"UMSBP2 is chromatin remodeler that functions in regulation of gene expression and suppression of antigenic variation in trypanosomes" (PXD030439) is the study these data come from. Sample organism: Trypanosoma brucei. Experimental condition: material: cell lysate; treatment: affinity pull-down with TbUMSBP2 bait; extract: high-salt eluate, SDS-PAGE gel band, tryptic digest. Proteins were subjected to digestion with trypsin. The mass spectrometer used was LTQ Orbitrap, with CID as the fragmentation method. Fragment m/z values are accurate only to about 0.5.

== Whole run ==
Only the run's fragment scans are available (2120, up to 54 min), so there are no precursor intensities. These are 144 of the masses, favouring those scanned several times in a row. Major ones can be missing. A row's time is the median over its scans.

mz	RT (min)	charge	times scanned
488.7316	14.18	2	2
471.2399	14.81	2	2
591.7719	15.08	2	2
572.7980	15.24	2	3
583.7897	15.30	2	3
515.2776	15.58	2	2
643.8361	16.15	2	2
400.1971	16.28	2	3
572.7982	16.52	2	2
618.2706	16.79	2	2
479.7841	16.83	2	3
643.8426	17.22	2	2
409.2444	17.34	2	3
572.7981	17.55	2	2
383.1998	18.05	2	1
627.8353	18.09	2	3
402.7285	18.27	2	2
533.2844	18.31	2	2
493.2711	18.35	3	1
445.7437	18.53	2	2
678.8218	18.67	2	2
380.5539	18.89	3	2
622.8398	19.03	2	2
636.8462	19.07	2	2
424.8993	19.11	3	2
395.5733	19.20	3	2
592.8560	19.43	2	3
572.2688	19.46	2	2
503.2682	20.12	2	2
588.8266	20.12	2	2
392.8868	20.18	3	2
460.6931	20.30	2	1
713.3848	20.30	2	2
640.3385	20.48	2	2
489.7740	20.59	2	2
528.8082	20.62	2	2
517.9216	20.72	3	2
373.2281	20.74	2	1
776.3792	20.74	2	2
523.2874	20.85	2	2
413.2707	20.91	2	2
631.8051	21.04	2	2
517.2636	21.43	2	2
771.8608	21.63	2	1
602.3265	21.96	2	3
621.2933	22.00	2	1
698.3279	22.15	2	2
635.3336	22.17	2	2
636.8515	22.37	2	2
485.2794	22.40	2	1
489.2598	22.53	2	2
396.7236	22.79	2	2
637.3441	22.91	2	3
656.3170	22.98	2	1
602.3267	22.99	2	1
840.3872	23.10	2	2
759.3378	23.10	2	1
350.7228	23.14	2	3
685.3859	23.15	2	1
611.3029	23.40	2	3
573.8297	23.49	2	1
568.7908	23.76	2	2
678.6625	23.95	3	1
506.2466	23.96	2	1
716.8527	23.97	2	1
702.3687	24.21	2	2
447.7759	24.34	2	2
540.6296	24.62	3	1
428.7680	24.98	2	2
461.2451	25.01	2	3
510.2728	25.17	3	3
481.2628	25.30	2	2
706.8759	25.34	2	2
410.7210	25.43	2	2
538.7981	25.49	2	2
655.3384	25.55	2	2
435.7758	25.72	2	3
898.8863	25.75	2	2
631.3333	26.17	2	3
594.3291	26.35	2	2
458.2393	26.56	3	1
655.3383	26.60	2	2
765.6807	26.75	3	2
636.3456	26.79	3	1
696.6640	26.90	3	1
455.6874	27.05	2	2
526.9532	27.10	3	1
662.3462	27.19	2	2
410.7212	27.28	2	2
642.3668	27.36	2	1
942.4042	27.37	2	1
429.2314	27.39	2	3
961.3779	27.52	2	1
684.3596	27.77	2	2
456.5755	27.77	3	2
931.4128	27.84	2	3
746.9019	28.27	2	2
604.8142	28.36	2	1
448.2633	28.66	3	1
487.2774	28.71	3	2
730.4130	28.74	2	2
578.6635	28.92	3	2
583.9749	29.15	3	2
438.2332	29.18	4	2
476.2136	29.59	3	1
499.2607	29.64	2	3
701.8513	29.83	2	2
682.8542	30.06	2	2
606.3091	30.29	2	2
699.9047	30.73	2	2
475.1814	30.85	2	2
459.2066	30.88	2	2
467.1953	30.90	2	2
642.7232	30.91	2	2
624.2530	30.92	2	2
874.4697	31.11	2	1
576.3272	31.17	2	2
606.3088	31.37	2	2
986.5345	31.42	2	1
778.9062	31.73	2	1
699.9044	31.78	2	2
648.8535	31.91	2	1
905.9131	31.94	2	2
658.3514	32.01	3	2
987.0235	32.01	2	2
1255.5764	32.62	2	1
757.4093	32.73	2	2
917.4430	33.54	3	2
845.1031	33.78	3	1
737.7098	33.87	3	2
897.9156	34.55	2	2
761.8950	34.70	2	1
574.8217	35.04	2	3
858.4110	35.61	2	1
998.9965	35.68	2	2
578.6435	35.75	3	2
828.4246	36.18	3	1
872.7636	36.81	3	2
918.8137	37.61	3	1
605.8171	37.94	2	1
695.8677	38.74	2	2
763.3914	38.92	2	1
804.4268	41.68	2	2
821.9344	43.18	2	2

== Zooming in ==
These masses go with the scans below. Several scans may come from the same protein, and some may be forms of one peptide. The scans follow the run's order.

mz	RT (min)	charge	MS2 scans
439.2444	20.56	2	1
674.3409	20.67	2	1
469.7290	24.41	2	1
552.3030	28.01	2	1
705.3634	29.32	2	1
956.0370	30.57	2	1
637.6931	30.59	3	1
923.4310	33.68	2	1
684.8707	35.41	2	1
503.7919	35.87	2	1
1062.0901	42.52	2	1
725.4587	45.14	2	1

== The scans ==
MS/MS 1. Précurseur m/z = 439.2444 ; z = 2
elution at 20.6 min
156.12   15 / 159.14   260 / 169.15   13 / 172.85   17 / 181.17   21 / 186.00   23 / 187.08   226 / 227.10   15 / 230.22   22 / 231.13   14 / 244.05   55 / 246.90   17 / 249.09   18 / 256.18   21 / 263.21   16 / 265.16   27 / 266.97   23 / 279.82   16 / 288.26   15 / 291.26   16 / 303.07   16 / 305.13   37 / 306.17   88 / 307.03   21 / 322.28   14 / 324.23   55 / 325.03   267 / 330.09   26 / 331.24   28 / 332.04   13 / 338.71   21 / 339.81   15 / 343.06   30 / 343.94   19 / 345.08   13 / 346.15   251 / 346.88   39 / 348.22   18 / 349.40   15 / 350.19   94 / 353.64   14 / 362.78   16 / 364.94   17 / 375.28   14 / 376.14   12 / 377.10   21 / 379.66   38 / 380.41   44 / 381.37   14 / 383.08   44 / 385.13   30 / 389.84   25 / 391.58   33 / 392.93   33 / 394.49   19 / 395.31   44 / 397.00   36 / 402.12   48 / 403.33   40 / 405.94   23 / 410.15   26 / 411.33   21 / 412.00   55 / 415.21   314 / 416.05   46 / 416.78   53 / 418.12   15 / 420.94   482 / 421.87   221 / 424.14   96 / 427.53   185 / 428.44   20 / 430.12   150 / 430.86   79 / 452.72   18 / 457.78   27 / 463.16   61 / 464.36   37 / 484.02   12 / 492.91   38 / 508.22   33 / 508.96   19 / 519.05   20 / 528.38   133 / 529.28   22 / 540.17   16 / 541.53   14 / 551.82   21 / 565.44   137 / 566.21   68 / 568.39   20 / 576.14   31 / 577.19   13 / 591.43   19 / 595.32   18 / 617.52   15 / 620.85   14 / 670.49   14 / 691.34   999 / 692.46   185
Identified fragments: 244.05 [y2], 415.21 [y4], 528.38 [y5], 691.34 [y6], 346.15 [y6^2], 187.08 [b2], 350.19 [b3], 463.16 [b4], 159.14 [a2], 430.12 [prec-18^2], 416.05 [y4 13C], 529.28 [y5 13C], 692.46 [y6 13C]
Ranked matches:
* SVYLGNPK (near certain)
Source protein: acireductone dioxygenase (Fe(2+)-requiring) (Tb11.55.0024, Q386Z8)

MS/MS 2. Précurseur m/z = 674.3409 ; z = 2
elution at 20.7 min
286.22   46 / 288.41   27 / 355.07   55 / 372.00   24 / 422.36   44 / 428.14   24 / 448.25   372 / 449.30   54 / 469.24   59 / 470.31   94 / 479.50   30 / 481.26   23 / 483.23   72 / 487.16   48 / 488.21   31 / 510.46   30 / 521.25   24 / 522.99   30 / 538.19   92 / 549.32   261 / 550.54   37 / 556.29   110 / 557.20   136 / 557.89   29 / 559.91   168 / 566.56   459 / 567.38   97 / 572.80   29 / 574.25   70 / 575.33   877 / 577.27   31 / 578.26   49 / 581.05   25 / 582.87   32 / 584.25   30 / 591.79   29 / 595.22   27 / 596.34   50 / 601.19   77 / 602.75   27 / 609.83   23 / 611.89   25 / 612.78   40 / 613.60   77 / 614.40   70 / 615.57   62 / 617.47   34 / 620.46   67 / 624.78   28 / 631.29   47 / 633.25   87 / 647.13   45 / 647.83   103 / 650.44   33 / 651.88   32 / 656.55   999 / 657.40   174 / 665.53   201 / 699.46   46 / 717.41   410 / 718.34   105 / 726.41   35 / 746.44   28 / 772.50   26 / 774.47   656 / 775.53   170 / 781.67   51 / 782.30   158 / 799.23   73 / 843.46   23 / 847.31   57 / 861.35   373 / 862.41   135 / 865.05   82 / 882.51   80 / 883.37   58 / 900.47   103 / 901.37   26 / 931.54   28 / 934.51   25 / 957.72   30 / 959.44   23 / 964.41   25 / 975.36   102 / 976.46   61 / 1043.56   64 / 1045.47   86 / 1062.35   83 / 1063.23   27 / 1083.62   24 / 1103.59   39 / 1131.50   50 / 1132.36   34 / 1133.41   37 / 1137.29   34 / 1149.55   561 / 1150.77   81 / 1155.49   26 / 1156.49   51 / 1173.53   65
Identified fragments: 448.25 [y3], 549.32 [y4], 620.46 [y5], 717.41 [y6], 774.47 [y7], 861.35 [y8], 975.36 [y9], 1149.55 [y11], 575.33 [y11^2], 286.22 [b3], 574.25 [b6], 631.29 [b7], 900.47 [b10], 1173.53 [b12], 699.46 [y6-18], 843.46 [y8-18], 1045.47 [y10-17], 1131.50 [y11-18], 469.24 [b5-18], 470.31 [b5-17], 556.29 [b6-18], 557.20 [b6-17], 782.30 [b9-17], 882.51 [b10-18], 1043.56 [b11-17], 1155.49 [b12-18], 665.53 [prec-18^2], 449.30 [y3 13C], 718.34 [y6 13C], 775.53 [y7 13C], 862.41 [y8 13C], 901.37 [b10 13C], 976.46 [y9 13C], 1132.36 [y11-18 13C]
Ranked matches:
* VVSSNSGPATC[Carbamidomethyl]LR (near certain)
Source protein: acireductone dioxygenase (Fe(2+)-requiring) (Tb11.55.0024, Q386Z8)

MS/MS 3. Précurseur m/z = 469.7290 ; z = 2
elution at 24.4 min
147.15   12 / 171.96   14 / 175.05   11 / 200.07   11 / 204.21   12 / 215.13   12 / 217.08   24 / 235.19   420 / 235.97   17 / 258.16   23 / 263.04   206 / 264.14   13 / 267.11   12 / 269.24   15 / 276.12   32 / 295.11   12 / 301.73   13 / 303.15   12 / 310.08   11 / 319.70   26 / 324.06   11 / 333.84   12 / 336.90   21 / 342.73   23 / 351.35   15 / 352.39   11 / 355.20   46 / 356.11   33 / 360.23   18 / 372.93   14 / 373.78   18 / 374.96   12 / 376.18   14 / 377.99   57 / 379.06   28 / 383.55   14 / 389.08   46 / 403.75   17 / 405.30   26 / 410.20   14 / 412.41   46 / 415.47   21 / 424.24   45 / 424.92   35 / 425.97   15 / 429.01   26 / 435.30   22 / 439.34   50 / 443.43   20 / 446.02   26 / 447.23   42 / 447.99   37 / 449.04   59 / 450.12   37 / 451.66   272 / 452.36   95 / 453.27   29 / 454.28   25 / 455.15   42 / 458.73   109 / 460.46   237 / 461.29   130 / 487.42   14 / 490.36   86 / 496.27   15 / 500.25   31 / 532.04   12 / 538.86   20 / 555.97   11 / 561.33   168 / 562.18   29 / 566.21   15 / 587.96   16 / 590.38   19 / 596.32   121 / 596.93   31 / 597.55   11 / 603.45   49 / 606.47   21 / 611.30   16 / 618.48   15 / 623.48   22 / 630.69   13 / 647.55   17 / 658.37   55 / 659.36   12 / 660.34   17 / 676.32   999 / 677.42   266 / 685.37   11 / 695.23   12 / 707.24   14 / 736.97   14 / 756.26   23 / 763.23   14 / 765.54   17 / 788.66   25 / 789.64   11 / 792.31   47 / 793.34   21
Identified fragments: 276.12 [y2], 389.08 [y3], 490.36 [y4], 561.33 [y5], 676.32 [y6], 263.04 [b2], 377.99 [b3], 449.04 [b4], 792.31 [b7], 258.16 [y2-18], 658.37 [y6-18], 235.19 [a2], 460.46 [prec-18^2], 562.18 [y5 13C], 659.36 [y6-18 13C], 677.42 [y6 13C], 793.34 [b7 13C]
Ranked matches:
* DFDATLEK (near certain)
Source protein: acireductone dioxygenase (Fe(2+)-requiring) (Tb11.55.0024, Q386Z8)

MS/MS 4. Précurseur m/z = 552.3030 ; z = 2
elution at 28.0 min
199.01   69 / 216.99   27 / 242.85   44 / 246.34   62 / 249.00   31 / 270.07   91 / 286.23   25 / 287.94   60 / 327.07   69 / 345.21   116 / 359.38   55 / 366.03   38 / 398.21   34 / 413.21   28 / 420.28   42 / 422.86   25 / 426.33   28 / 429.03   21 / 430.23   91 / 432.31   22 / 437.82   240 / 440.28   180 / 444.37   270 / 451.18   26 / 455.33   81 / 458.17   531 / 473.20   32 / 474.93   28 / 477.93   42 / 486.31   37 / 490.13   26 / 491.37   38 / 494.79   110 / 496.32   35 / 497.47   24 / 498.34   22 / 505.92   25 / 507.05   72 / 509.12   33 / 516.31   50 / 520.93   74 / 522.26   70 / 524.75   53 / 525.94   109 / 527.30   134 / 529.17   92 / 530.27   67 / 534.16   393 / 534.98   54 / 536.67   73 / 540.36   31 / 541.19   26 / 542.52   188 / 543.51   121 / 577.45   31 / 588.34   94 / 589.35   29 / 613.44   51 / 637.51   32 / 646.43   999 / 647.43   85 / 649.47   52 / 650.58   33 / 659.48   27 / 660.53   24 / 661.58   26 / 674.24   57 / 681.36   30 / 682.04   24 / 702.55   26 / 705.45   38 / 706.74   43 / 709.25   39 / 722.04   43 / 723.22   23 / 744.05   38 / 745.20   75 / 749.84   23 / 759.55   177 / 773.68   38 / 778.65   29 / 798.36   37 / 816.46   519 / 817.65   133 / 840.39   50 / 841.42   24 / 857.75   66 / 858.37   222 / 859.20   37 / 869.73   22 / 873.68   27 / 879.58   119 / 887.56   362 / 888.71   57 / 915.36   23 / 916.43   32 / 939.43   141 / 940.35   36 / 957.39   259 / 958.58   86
Identified fragments: 359.38 [y3], 430.23 [y4], 646.43 [y6], 759.55 [y7], 816.46 [y8], 887.56 [y9], 444.37 [y9^2], 494.79 [y10^2], 216.99 [b2], 345.21 [b4], 458.17 [b5], 674.24 [b7], 858.37 [b9], 957.39 [b10], 199.01 [b2-18], 270.07 [b3-18], 327.07 [b4-18], 440.28 [b5-18], 527.30 [b6-18], 840.39 [b9-18], 939.43 [b10-18], 647.43 [y6 13C], 817.65 [y8 13C], 841.42 [b9-18 13C], 859.20 [b9 13C], 888.71 [y9 13C], 940.35 [b10-18 13C], 958.58 [b10 13C]
Ranked matches:
* DTAGLSEALVK (near certain)
Source protein: acireductone dioxygenase (Fe(2+)-requiring) (Tb11.55.0024, Q386Z8)

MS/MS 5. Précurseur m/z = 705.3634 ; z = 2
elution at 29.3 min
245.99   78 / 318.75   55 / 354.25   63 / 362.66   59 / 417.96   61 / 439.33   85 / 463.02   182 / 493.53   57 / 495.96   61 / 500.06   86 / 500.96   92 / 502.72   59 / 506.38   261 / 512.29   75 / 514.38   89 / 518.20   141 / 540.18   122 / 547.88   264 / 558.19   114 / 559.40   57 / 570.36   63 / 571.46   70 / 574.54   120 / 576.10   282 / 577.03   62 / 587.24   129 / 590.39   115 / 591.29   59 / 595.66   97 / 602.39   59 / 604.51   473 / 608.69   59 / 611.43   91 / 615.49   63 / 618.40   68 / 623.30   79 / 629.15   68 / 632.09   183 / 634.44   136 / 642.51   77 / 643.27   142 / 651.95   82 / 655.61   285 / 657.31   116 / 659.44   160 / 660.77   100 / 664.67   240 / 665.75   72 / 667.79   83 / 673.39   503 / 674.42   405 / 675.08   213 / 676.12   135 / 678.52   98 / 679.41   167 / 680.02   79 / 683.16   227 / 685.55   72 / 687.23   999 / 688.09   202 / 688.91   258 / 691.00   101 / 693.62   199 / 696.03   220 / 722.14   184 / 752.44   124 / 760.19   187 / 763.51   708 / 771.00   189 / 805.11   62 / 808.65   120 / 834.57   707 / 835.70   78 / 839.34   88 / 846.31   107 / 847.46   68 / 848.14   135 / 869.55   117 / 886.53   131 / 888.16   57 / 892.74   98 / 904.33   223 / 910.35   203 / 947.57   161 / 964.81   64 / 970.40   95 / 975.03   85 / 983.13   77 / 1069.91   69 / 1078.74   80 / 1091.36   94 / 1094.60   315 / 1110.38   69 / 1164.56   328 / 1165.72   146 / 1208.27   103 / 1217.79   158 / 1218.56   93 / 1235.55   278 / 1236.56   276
Identified fragments: 245.99 [y2], 506.38 [y4], 634.44 [y5], 763.51 [y6], 834.57 [y7], 417.96 [y7^2], 947.57 [y8], 1094.60 [y9], 547.88 [y9^2], 604.51 [y10^2], 904.33 [b8], 1164.56 [b10], 1235.55 [b11], 558.19 [b5-18], 886.53 [b8-18], 835.70 [y7 13C], 1165.72 [b10 13C]
Ranked matches:
* TTLM[Oxidation]LAEQM[Oxidation]IAR (near certain)
Source protein: Casein kinase I isoform 2 (CK1.2, B9VVJ6)

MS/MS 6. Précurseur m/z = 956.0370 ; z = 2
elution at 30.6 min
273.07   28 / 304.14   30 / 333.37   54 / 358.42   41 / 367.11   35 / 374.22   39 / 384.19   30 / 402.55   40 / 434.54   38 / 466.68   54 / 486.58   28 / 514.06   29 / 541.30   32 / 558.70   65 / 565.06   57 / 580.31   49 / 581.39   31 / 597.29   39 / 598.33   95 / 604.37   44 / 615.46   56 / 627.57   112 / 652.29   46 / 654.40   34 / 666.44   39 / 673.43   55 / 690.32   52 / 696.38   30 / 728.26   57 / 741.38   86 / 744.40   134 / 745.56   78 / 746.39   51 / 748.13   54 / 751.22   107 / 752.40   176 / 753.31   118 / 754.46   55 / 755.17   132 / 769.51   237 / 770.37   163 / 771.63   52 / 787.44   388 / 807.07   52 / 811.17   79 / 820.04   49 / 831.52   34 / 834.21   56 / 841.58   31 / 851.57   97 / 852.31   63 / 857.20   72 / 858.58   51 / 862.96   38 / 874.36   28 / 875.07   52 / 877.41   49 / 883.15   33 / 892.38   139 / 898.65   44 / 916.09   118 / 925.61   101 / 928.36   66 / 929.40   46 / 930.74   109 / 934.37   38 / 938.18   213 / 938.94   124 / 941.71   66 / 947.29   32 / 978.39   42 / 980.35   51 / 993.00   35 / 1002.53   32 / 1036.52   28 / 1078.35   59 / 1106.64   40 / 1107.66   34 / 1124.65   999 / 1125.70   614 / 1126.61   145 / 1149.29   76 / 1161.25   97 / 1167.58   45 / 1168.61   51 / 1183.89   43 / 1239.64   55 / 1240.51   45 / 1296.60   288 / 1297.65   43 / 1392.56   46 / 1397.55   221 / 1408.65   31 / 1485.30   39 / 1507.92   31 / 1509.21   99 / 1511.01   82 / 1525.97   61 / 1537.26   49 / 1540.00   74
Identified fragments: 374.22 [y3], 744.40 [y6], 1124.65 [y10], 1239.64 [y11], 1296.60 [y12], 1397.55 [y13], 273.07 [b3], 615.46 [b6], 787.44 [b8], 1167.58 [b12], 1408.65 [b14], 1106.64 [y10-18], 597.29 [b6-18], 654.40 [b7-18], 1036.52 [b11-18], 598.33 [b6-17 or y5-18], 769.51 [b15^2 or b8-18], 745.56 [y6 13C], 1125.70 [y10 13C], 1240.51 [y11 13C], 1297.65 [y12 13C]
Ranked matches:
* GTNIQTGDPVAIKLEQVK (near certain)
Source protein: Casein kinase I isoform 2 (CK1.2, B9VVJ6)

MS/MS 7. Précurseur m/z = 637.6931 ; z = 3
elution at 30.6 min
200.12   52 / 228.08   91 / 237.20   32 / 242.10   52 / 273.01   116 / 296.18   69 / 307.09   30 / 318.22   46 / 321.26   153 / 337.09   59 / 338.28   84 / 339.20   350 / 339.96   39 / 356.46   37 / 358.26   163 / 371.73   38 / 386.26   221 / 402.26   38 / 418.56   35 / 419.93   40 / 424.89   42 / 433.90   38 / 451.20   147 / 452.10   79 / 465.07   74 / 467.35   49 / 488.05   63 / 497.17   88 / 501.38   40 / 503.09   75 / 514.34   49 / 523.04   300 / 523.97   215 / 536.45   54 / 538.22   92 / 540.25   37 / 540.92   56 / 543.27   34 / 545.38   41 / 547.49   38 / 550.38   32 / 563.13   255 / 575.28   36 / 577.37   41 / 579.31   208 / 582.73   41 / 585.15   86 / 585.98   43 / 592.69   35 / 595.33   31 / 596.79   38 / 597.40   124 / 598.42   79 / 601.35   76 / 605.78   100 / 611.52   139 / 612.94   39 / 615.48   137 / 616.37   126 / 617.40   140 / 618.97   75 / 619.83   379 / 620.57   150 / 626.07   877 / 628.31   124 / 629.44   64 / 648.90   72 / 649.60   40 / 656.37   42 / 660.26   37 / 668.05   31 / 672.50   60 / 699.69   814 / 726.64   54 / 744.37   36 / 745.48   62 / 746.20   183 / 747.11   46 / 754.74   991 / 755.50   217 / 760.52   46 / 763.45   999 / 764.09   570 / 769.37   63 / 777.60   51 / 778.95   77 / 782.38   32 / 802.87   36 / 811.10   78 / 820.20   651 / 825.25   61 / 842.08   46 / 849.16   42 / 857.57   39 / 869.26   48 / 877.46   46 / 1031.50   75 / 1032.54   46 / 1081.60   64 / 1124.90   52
Same neutral mass as scan 6, at another charge and at about the same time. Shared peaks include scan 6's b3, b6 and y6.
Identified fragments: 744.37 [y6], 857.57 [y7], 563.13 [y10^2], 620.57 [y11^2], 699.69 [y13^2], 763.45 [y14^2], 820.20 [y15^2], 585.15 [y16^3], 273.01 [b3], 386.26 [b4], 615.48 [b6], 672.50 [b7], 228.08 [y2-18], 611.52 [y11-18^2], 497.17 [b5-17], 597.40 [b6-18], 358.26 [a4]
Ranked matches:
* GTNIQTGDPVAIKLEQVK (near certain)
Source protein: Casein kinase I isoform 2 (CK1.2, B9VVJ6)

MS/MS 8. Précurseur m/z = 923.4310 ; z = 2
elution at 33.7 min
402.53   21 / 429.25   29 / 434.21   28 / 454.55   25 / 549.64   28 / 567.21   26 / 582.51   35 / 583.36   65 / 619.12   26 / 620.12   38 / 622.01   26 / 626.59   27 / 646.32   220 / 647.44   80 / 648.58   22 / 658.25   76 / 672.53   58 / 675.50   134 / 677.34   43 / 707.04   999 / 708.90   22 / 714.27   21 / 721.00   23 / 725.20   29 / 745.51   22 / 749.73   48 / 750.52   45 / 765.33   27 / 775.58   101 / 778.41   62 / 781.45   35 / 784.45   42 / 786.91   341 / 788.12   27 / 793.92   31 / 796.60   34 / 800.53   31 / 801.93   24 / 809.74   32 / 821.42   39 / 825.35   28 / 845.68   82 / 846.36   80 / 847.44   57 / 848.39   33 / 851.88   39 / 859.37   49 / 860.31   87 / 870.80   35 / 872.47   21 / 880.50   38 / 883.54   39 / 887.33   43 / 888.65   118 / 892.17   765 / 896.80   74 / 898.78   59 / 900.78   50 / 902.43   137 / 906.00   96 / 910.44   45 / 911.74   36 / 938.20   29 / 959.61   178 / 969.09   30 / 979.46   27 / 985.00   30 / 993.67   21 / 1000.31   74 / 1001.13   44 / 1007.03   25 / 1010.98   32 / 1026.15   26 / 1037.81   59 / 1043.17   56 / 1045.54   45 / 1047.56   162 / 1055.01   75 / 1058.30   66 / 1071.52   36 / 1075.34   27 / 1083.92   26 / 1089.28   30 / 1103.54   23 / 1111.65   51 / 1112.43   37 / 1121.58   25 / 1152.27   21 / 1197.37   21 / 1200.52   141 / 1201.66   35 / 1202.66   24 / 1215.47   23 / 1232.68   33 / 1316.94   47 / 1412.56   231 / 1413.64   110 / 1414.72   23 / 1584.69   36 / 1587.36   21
Identified fragments: 646.32 [y5], 775.58 [y6], 846.36 [y7], 959.61 [y8], 1412.56 [y12], 707.04 [y12^2], 786.91 [y13^2], 434.21 [b3], 887.33 [b7], 1000.31 [b8], 1071.52 [b9], 1200.52 [b10], 647.44 [y5 13C], 847.44 [y7 13C], 1001.13 [b8 13C], 1413.64 [y12 13C]
Ranked matches:
* SWC[Carbamidomethyl]PPC[Carbamidomethyl]VLAEPM[Oxidation]VQR (near certain)
Source protein: acireductone dioxygenase (Fe(2+)-requiring) (Tb11.55.0024, Q386Z8)

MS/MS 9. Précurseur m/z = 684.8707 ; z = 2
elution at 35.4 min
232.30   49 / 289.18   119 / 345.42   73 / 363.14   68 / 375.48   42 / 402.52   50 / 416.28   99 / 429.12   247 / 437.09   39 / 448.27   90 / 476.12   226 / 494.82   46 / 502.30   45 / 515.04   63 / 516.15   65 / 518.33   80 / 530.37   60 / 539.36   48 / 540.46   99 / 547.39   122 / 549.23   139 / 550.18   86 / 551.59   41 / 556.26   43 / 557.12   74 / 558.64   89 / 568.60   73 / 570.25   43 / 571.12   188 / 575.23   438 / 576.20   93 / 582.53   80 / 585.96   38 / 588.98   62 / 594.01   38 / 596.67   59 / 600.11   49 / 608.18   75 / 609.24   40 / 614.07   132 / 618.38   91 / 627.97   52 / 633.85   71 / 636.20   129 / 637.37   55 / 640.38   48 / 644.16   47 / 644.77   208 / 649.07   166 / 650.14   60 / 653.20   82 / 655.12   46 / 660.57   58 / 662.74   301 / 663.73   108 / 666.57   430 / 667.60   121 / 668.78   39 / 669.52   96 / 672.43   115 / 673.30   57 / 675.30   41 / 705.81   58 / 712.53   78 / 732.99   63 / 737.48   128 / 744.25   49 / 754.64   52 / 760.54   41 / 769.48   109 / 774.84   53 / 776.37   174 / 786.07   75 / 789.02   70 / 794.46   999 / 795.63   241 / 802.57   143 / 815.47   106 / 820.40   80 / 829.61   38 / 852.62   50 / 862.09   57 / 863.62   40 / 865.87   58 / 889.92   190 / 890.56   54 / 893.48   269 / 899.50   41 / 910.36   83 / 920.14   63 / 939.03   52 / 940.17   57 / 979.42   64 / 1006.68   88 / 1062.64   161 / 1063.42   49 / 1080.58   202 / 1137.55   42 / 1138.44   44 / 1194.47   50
Identified fragments: 232.30 [y2], 289.18 [y3], 549.23 [y5], 636.20 [y6], 737.48 [y7], 794.46 [y8], 893.48 [y9], 1006.68 [y10], 363.14 [b3], 476.12 [b4], 575.23 [b5], 820.40 [b8], 1080.58 [b10], 1137.55 [b11], 1194.47 [b12], 618.38 [y6-18], 776.37 [y8-18], 1062.64 [b10-18], 448.27 [a4], 547.39 [a5], 576.20 [b5 13C], 637.37 [y6 13C], 795.63 [y8 13C]
Ranked matches:
* FSQLVGTSFLGGR (near certain)
Source protein: Small ribosomal subunit protein uS2 (Tb11.01.2680, Q383I8)

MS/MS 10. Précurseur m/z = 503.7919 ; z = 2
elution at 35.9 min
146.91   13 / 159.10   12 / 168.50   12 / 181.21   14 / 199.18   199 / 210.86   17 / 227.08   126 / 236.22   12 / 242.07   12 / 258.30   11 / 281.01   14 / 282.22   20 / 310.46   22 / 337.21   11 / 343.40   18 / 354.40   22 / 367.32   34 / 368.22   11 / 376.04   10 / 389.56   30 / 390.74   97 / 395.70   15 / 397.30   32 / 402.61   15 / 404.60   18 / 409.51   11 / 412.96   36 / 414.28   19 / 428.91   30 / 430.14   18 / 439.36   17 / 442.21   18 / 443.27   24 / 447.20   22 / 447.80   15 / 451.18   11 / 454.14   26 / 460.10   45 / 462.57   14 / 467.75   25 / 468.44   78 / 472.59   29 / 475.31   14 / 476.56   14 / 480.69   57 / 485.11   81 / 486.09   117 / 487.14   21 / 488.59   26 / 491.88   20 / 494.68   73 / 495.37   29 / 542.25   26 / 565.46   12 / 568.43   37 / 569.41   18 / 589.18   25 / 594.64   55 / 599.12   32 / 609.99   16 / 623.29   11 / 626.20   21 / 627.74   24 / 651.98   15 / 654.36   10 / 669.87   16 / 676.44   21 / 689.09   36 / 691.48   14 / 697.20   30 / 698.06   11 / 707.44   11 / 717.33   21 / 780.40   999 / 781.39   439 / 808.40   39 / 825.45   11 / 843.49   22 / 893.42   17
Identified fragments: 367.32 [y3], 780.40 [y6], 390.74 [y6^2], 447.20 [y7^2], 227.08 [b2], 843.49 [b7-17], 199.18 [a2], 368.22 [y3 13C], 781.39 [y6 13C]
Ranked matches:
* LIWNLGYK (near certain)
Source protein: acireductone dioxygenase (Fe(2+)-requiring) (Tb11.55.0024, Q386Z8)

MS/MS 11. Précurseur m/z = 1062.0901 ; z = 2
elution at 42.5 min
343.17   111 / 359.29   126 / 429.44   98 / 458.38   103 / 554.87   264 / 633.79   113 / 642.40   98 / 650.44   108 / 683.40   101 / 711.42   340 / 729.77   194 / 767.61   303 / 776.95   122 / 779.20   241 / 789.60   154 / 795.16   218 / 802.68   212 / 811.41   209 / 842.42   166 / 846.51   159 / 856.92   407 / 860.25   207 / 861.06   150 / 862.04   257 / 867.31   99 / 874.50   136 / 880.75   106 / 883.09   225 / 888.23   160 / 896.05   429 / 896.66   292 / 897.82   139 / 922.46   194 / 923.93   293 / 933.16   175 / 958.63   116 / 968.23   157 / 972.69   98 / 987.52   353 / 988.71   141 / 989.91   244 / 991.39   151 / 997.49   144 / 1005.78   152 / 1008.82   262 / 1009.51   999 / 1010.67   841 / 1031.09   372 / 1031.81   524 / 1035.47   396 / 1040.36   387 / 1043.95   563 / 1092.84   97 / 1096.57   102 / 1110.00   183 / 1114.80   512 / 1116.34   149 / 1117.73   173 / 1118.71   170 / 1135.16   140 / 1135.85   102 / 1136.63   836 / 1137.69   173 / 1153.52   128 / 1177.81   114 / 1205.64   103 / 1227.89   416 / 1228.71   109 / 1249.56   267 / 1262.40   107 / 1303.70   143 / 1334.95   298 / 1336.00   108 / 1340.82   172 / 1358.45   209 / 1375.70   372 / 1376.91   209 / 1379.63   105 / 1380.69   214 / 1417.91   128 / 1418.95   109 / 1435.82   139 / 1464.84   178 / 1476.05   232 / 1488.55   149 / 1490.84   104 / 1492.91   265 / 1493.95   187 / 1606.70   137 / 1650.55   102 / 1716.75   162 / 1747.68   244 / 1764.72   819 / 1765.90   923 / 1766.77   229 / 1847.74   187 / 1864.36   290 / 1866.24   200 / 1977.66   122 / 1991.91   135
Identified fragments: no ion series assigned
Ranked matches: unassigned

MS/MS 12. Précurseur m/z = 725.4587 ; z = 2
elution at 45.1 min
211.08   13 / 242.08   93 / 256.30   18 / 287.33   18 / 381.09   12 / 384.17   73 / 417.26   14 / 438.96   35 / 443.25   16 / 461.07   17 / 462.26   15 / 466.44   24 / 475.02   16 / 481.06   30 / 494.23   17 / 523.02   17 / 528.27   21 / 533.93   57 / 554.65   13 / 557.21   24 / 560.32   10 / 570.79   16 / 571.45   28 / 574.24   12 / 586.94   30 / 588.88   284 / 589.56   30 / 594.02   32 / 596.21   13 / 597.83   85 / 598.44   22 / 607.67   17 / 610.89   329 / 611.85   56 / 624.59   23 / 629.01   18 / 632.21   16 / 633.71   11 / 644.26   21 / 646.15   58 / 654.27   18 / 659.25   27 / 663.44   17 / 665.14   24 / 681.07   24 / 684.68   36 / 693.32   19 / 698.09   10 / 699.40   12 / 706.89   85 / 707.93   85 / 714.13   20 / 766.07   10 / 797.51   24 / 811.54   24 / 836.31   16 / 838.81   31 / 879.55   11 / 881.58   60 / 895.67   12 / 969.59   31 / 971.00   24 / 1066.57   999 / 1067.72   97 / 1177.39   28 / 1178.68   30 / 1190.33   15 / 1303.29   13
Identified fragments: 571.45 [y5], 684.68 [y6], 797.51 [y7], 969.59 [y9], 1066.57 [y10], 533.93 [y10^2], 597.83 [y11^2], 384.17 [b4], 481.06 [b5], 242.08 [y2-18], 588.88 [y11-18^2], 1067.72 [y10 13C]
Ranked matches:
* AALQPGDILVVLIK (near certain)
Source protein: acireductone dioxygenase (Fe(2+)-requiring) (Tb11.55.0024, Q386Z8)

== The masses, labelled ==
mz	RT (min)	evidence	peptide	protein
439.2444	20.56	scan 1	SVYLGNPK	acireductone dioxygenase (Fe(2+)-requiring) (Q386Z8)
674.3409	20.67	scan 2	VVSSNSGPATC[Carbamidomethyl]LR	acireductone dioxygenase (Fe(2+)-requiring) (Q386Z8)
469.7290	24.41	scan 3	DFDATLEK	acireductone dioxygenase (Fe(2+)-requiring) (Q386Z8)
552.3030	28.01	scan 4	DTAGLSEALVK	acireductone dioxygenase (Fe(2+)-requiring) (Q386Z8)
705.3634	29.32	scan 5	TTLM[Oxidation]LAEQM[Oxidation]IAR	CK1.2
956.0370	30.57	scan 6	GTNIQTGDPVAIKLEQVK	CK1.2
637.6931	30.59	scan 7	GTNIQTGDPVAIKLEQVK	CK1.2
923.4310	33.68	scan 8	SWC[Carbamidomethyl]PPC[Carbamidomethyl]VLAEPM[Oxidation]VQR	acireductone dioxygenase (Fe(2+)-requiring) (Q386Z8)
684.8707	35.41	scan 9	FSQLVGTSFLGGR	Small ribosomal subunit protein uS2 (Q383I8)
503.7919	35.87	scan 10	LIWNLGYK	acireductone dioxygenase (Fe(2+)-requiring) (Q386Z8)
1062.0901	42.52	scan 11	unknown	-
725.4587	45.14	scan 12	AALQPGDILVVLIK	acireductone dioxygenase (Fe(2+)-requiring) (Q386Z8)

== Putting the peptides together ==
- Scans 1, 2, 3, 4, 8, 10 and 12: 7 peptides of acireductone dioxygenase (Fe(2+)-requiring) (Tb11.55.0024, Q386Z8). These scans cover residues 63-70, 135-147, 161-171, 209-216, 219-232, 242-256 and 277-284 of its 331 residues.
- Scans 5, 6 and 7: 2 peptides of Casein kinase I isoform 2 (CK1.2, B9VVJ6). These scans cover residues 28-45 and 109-120 of its 332 residues.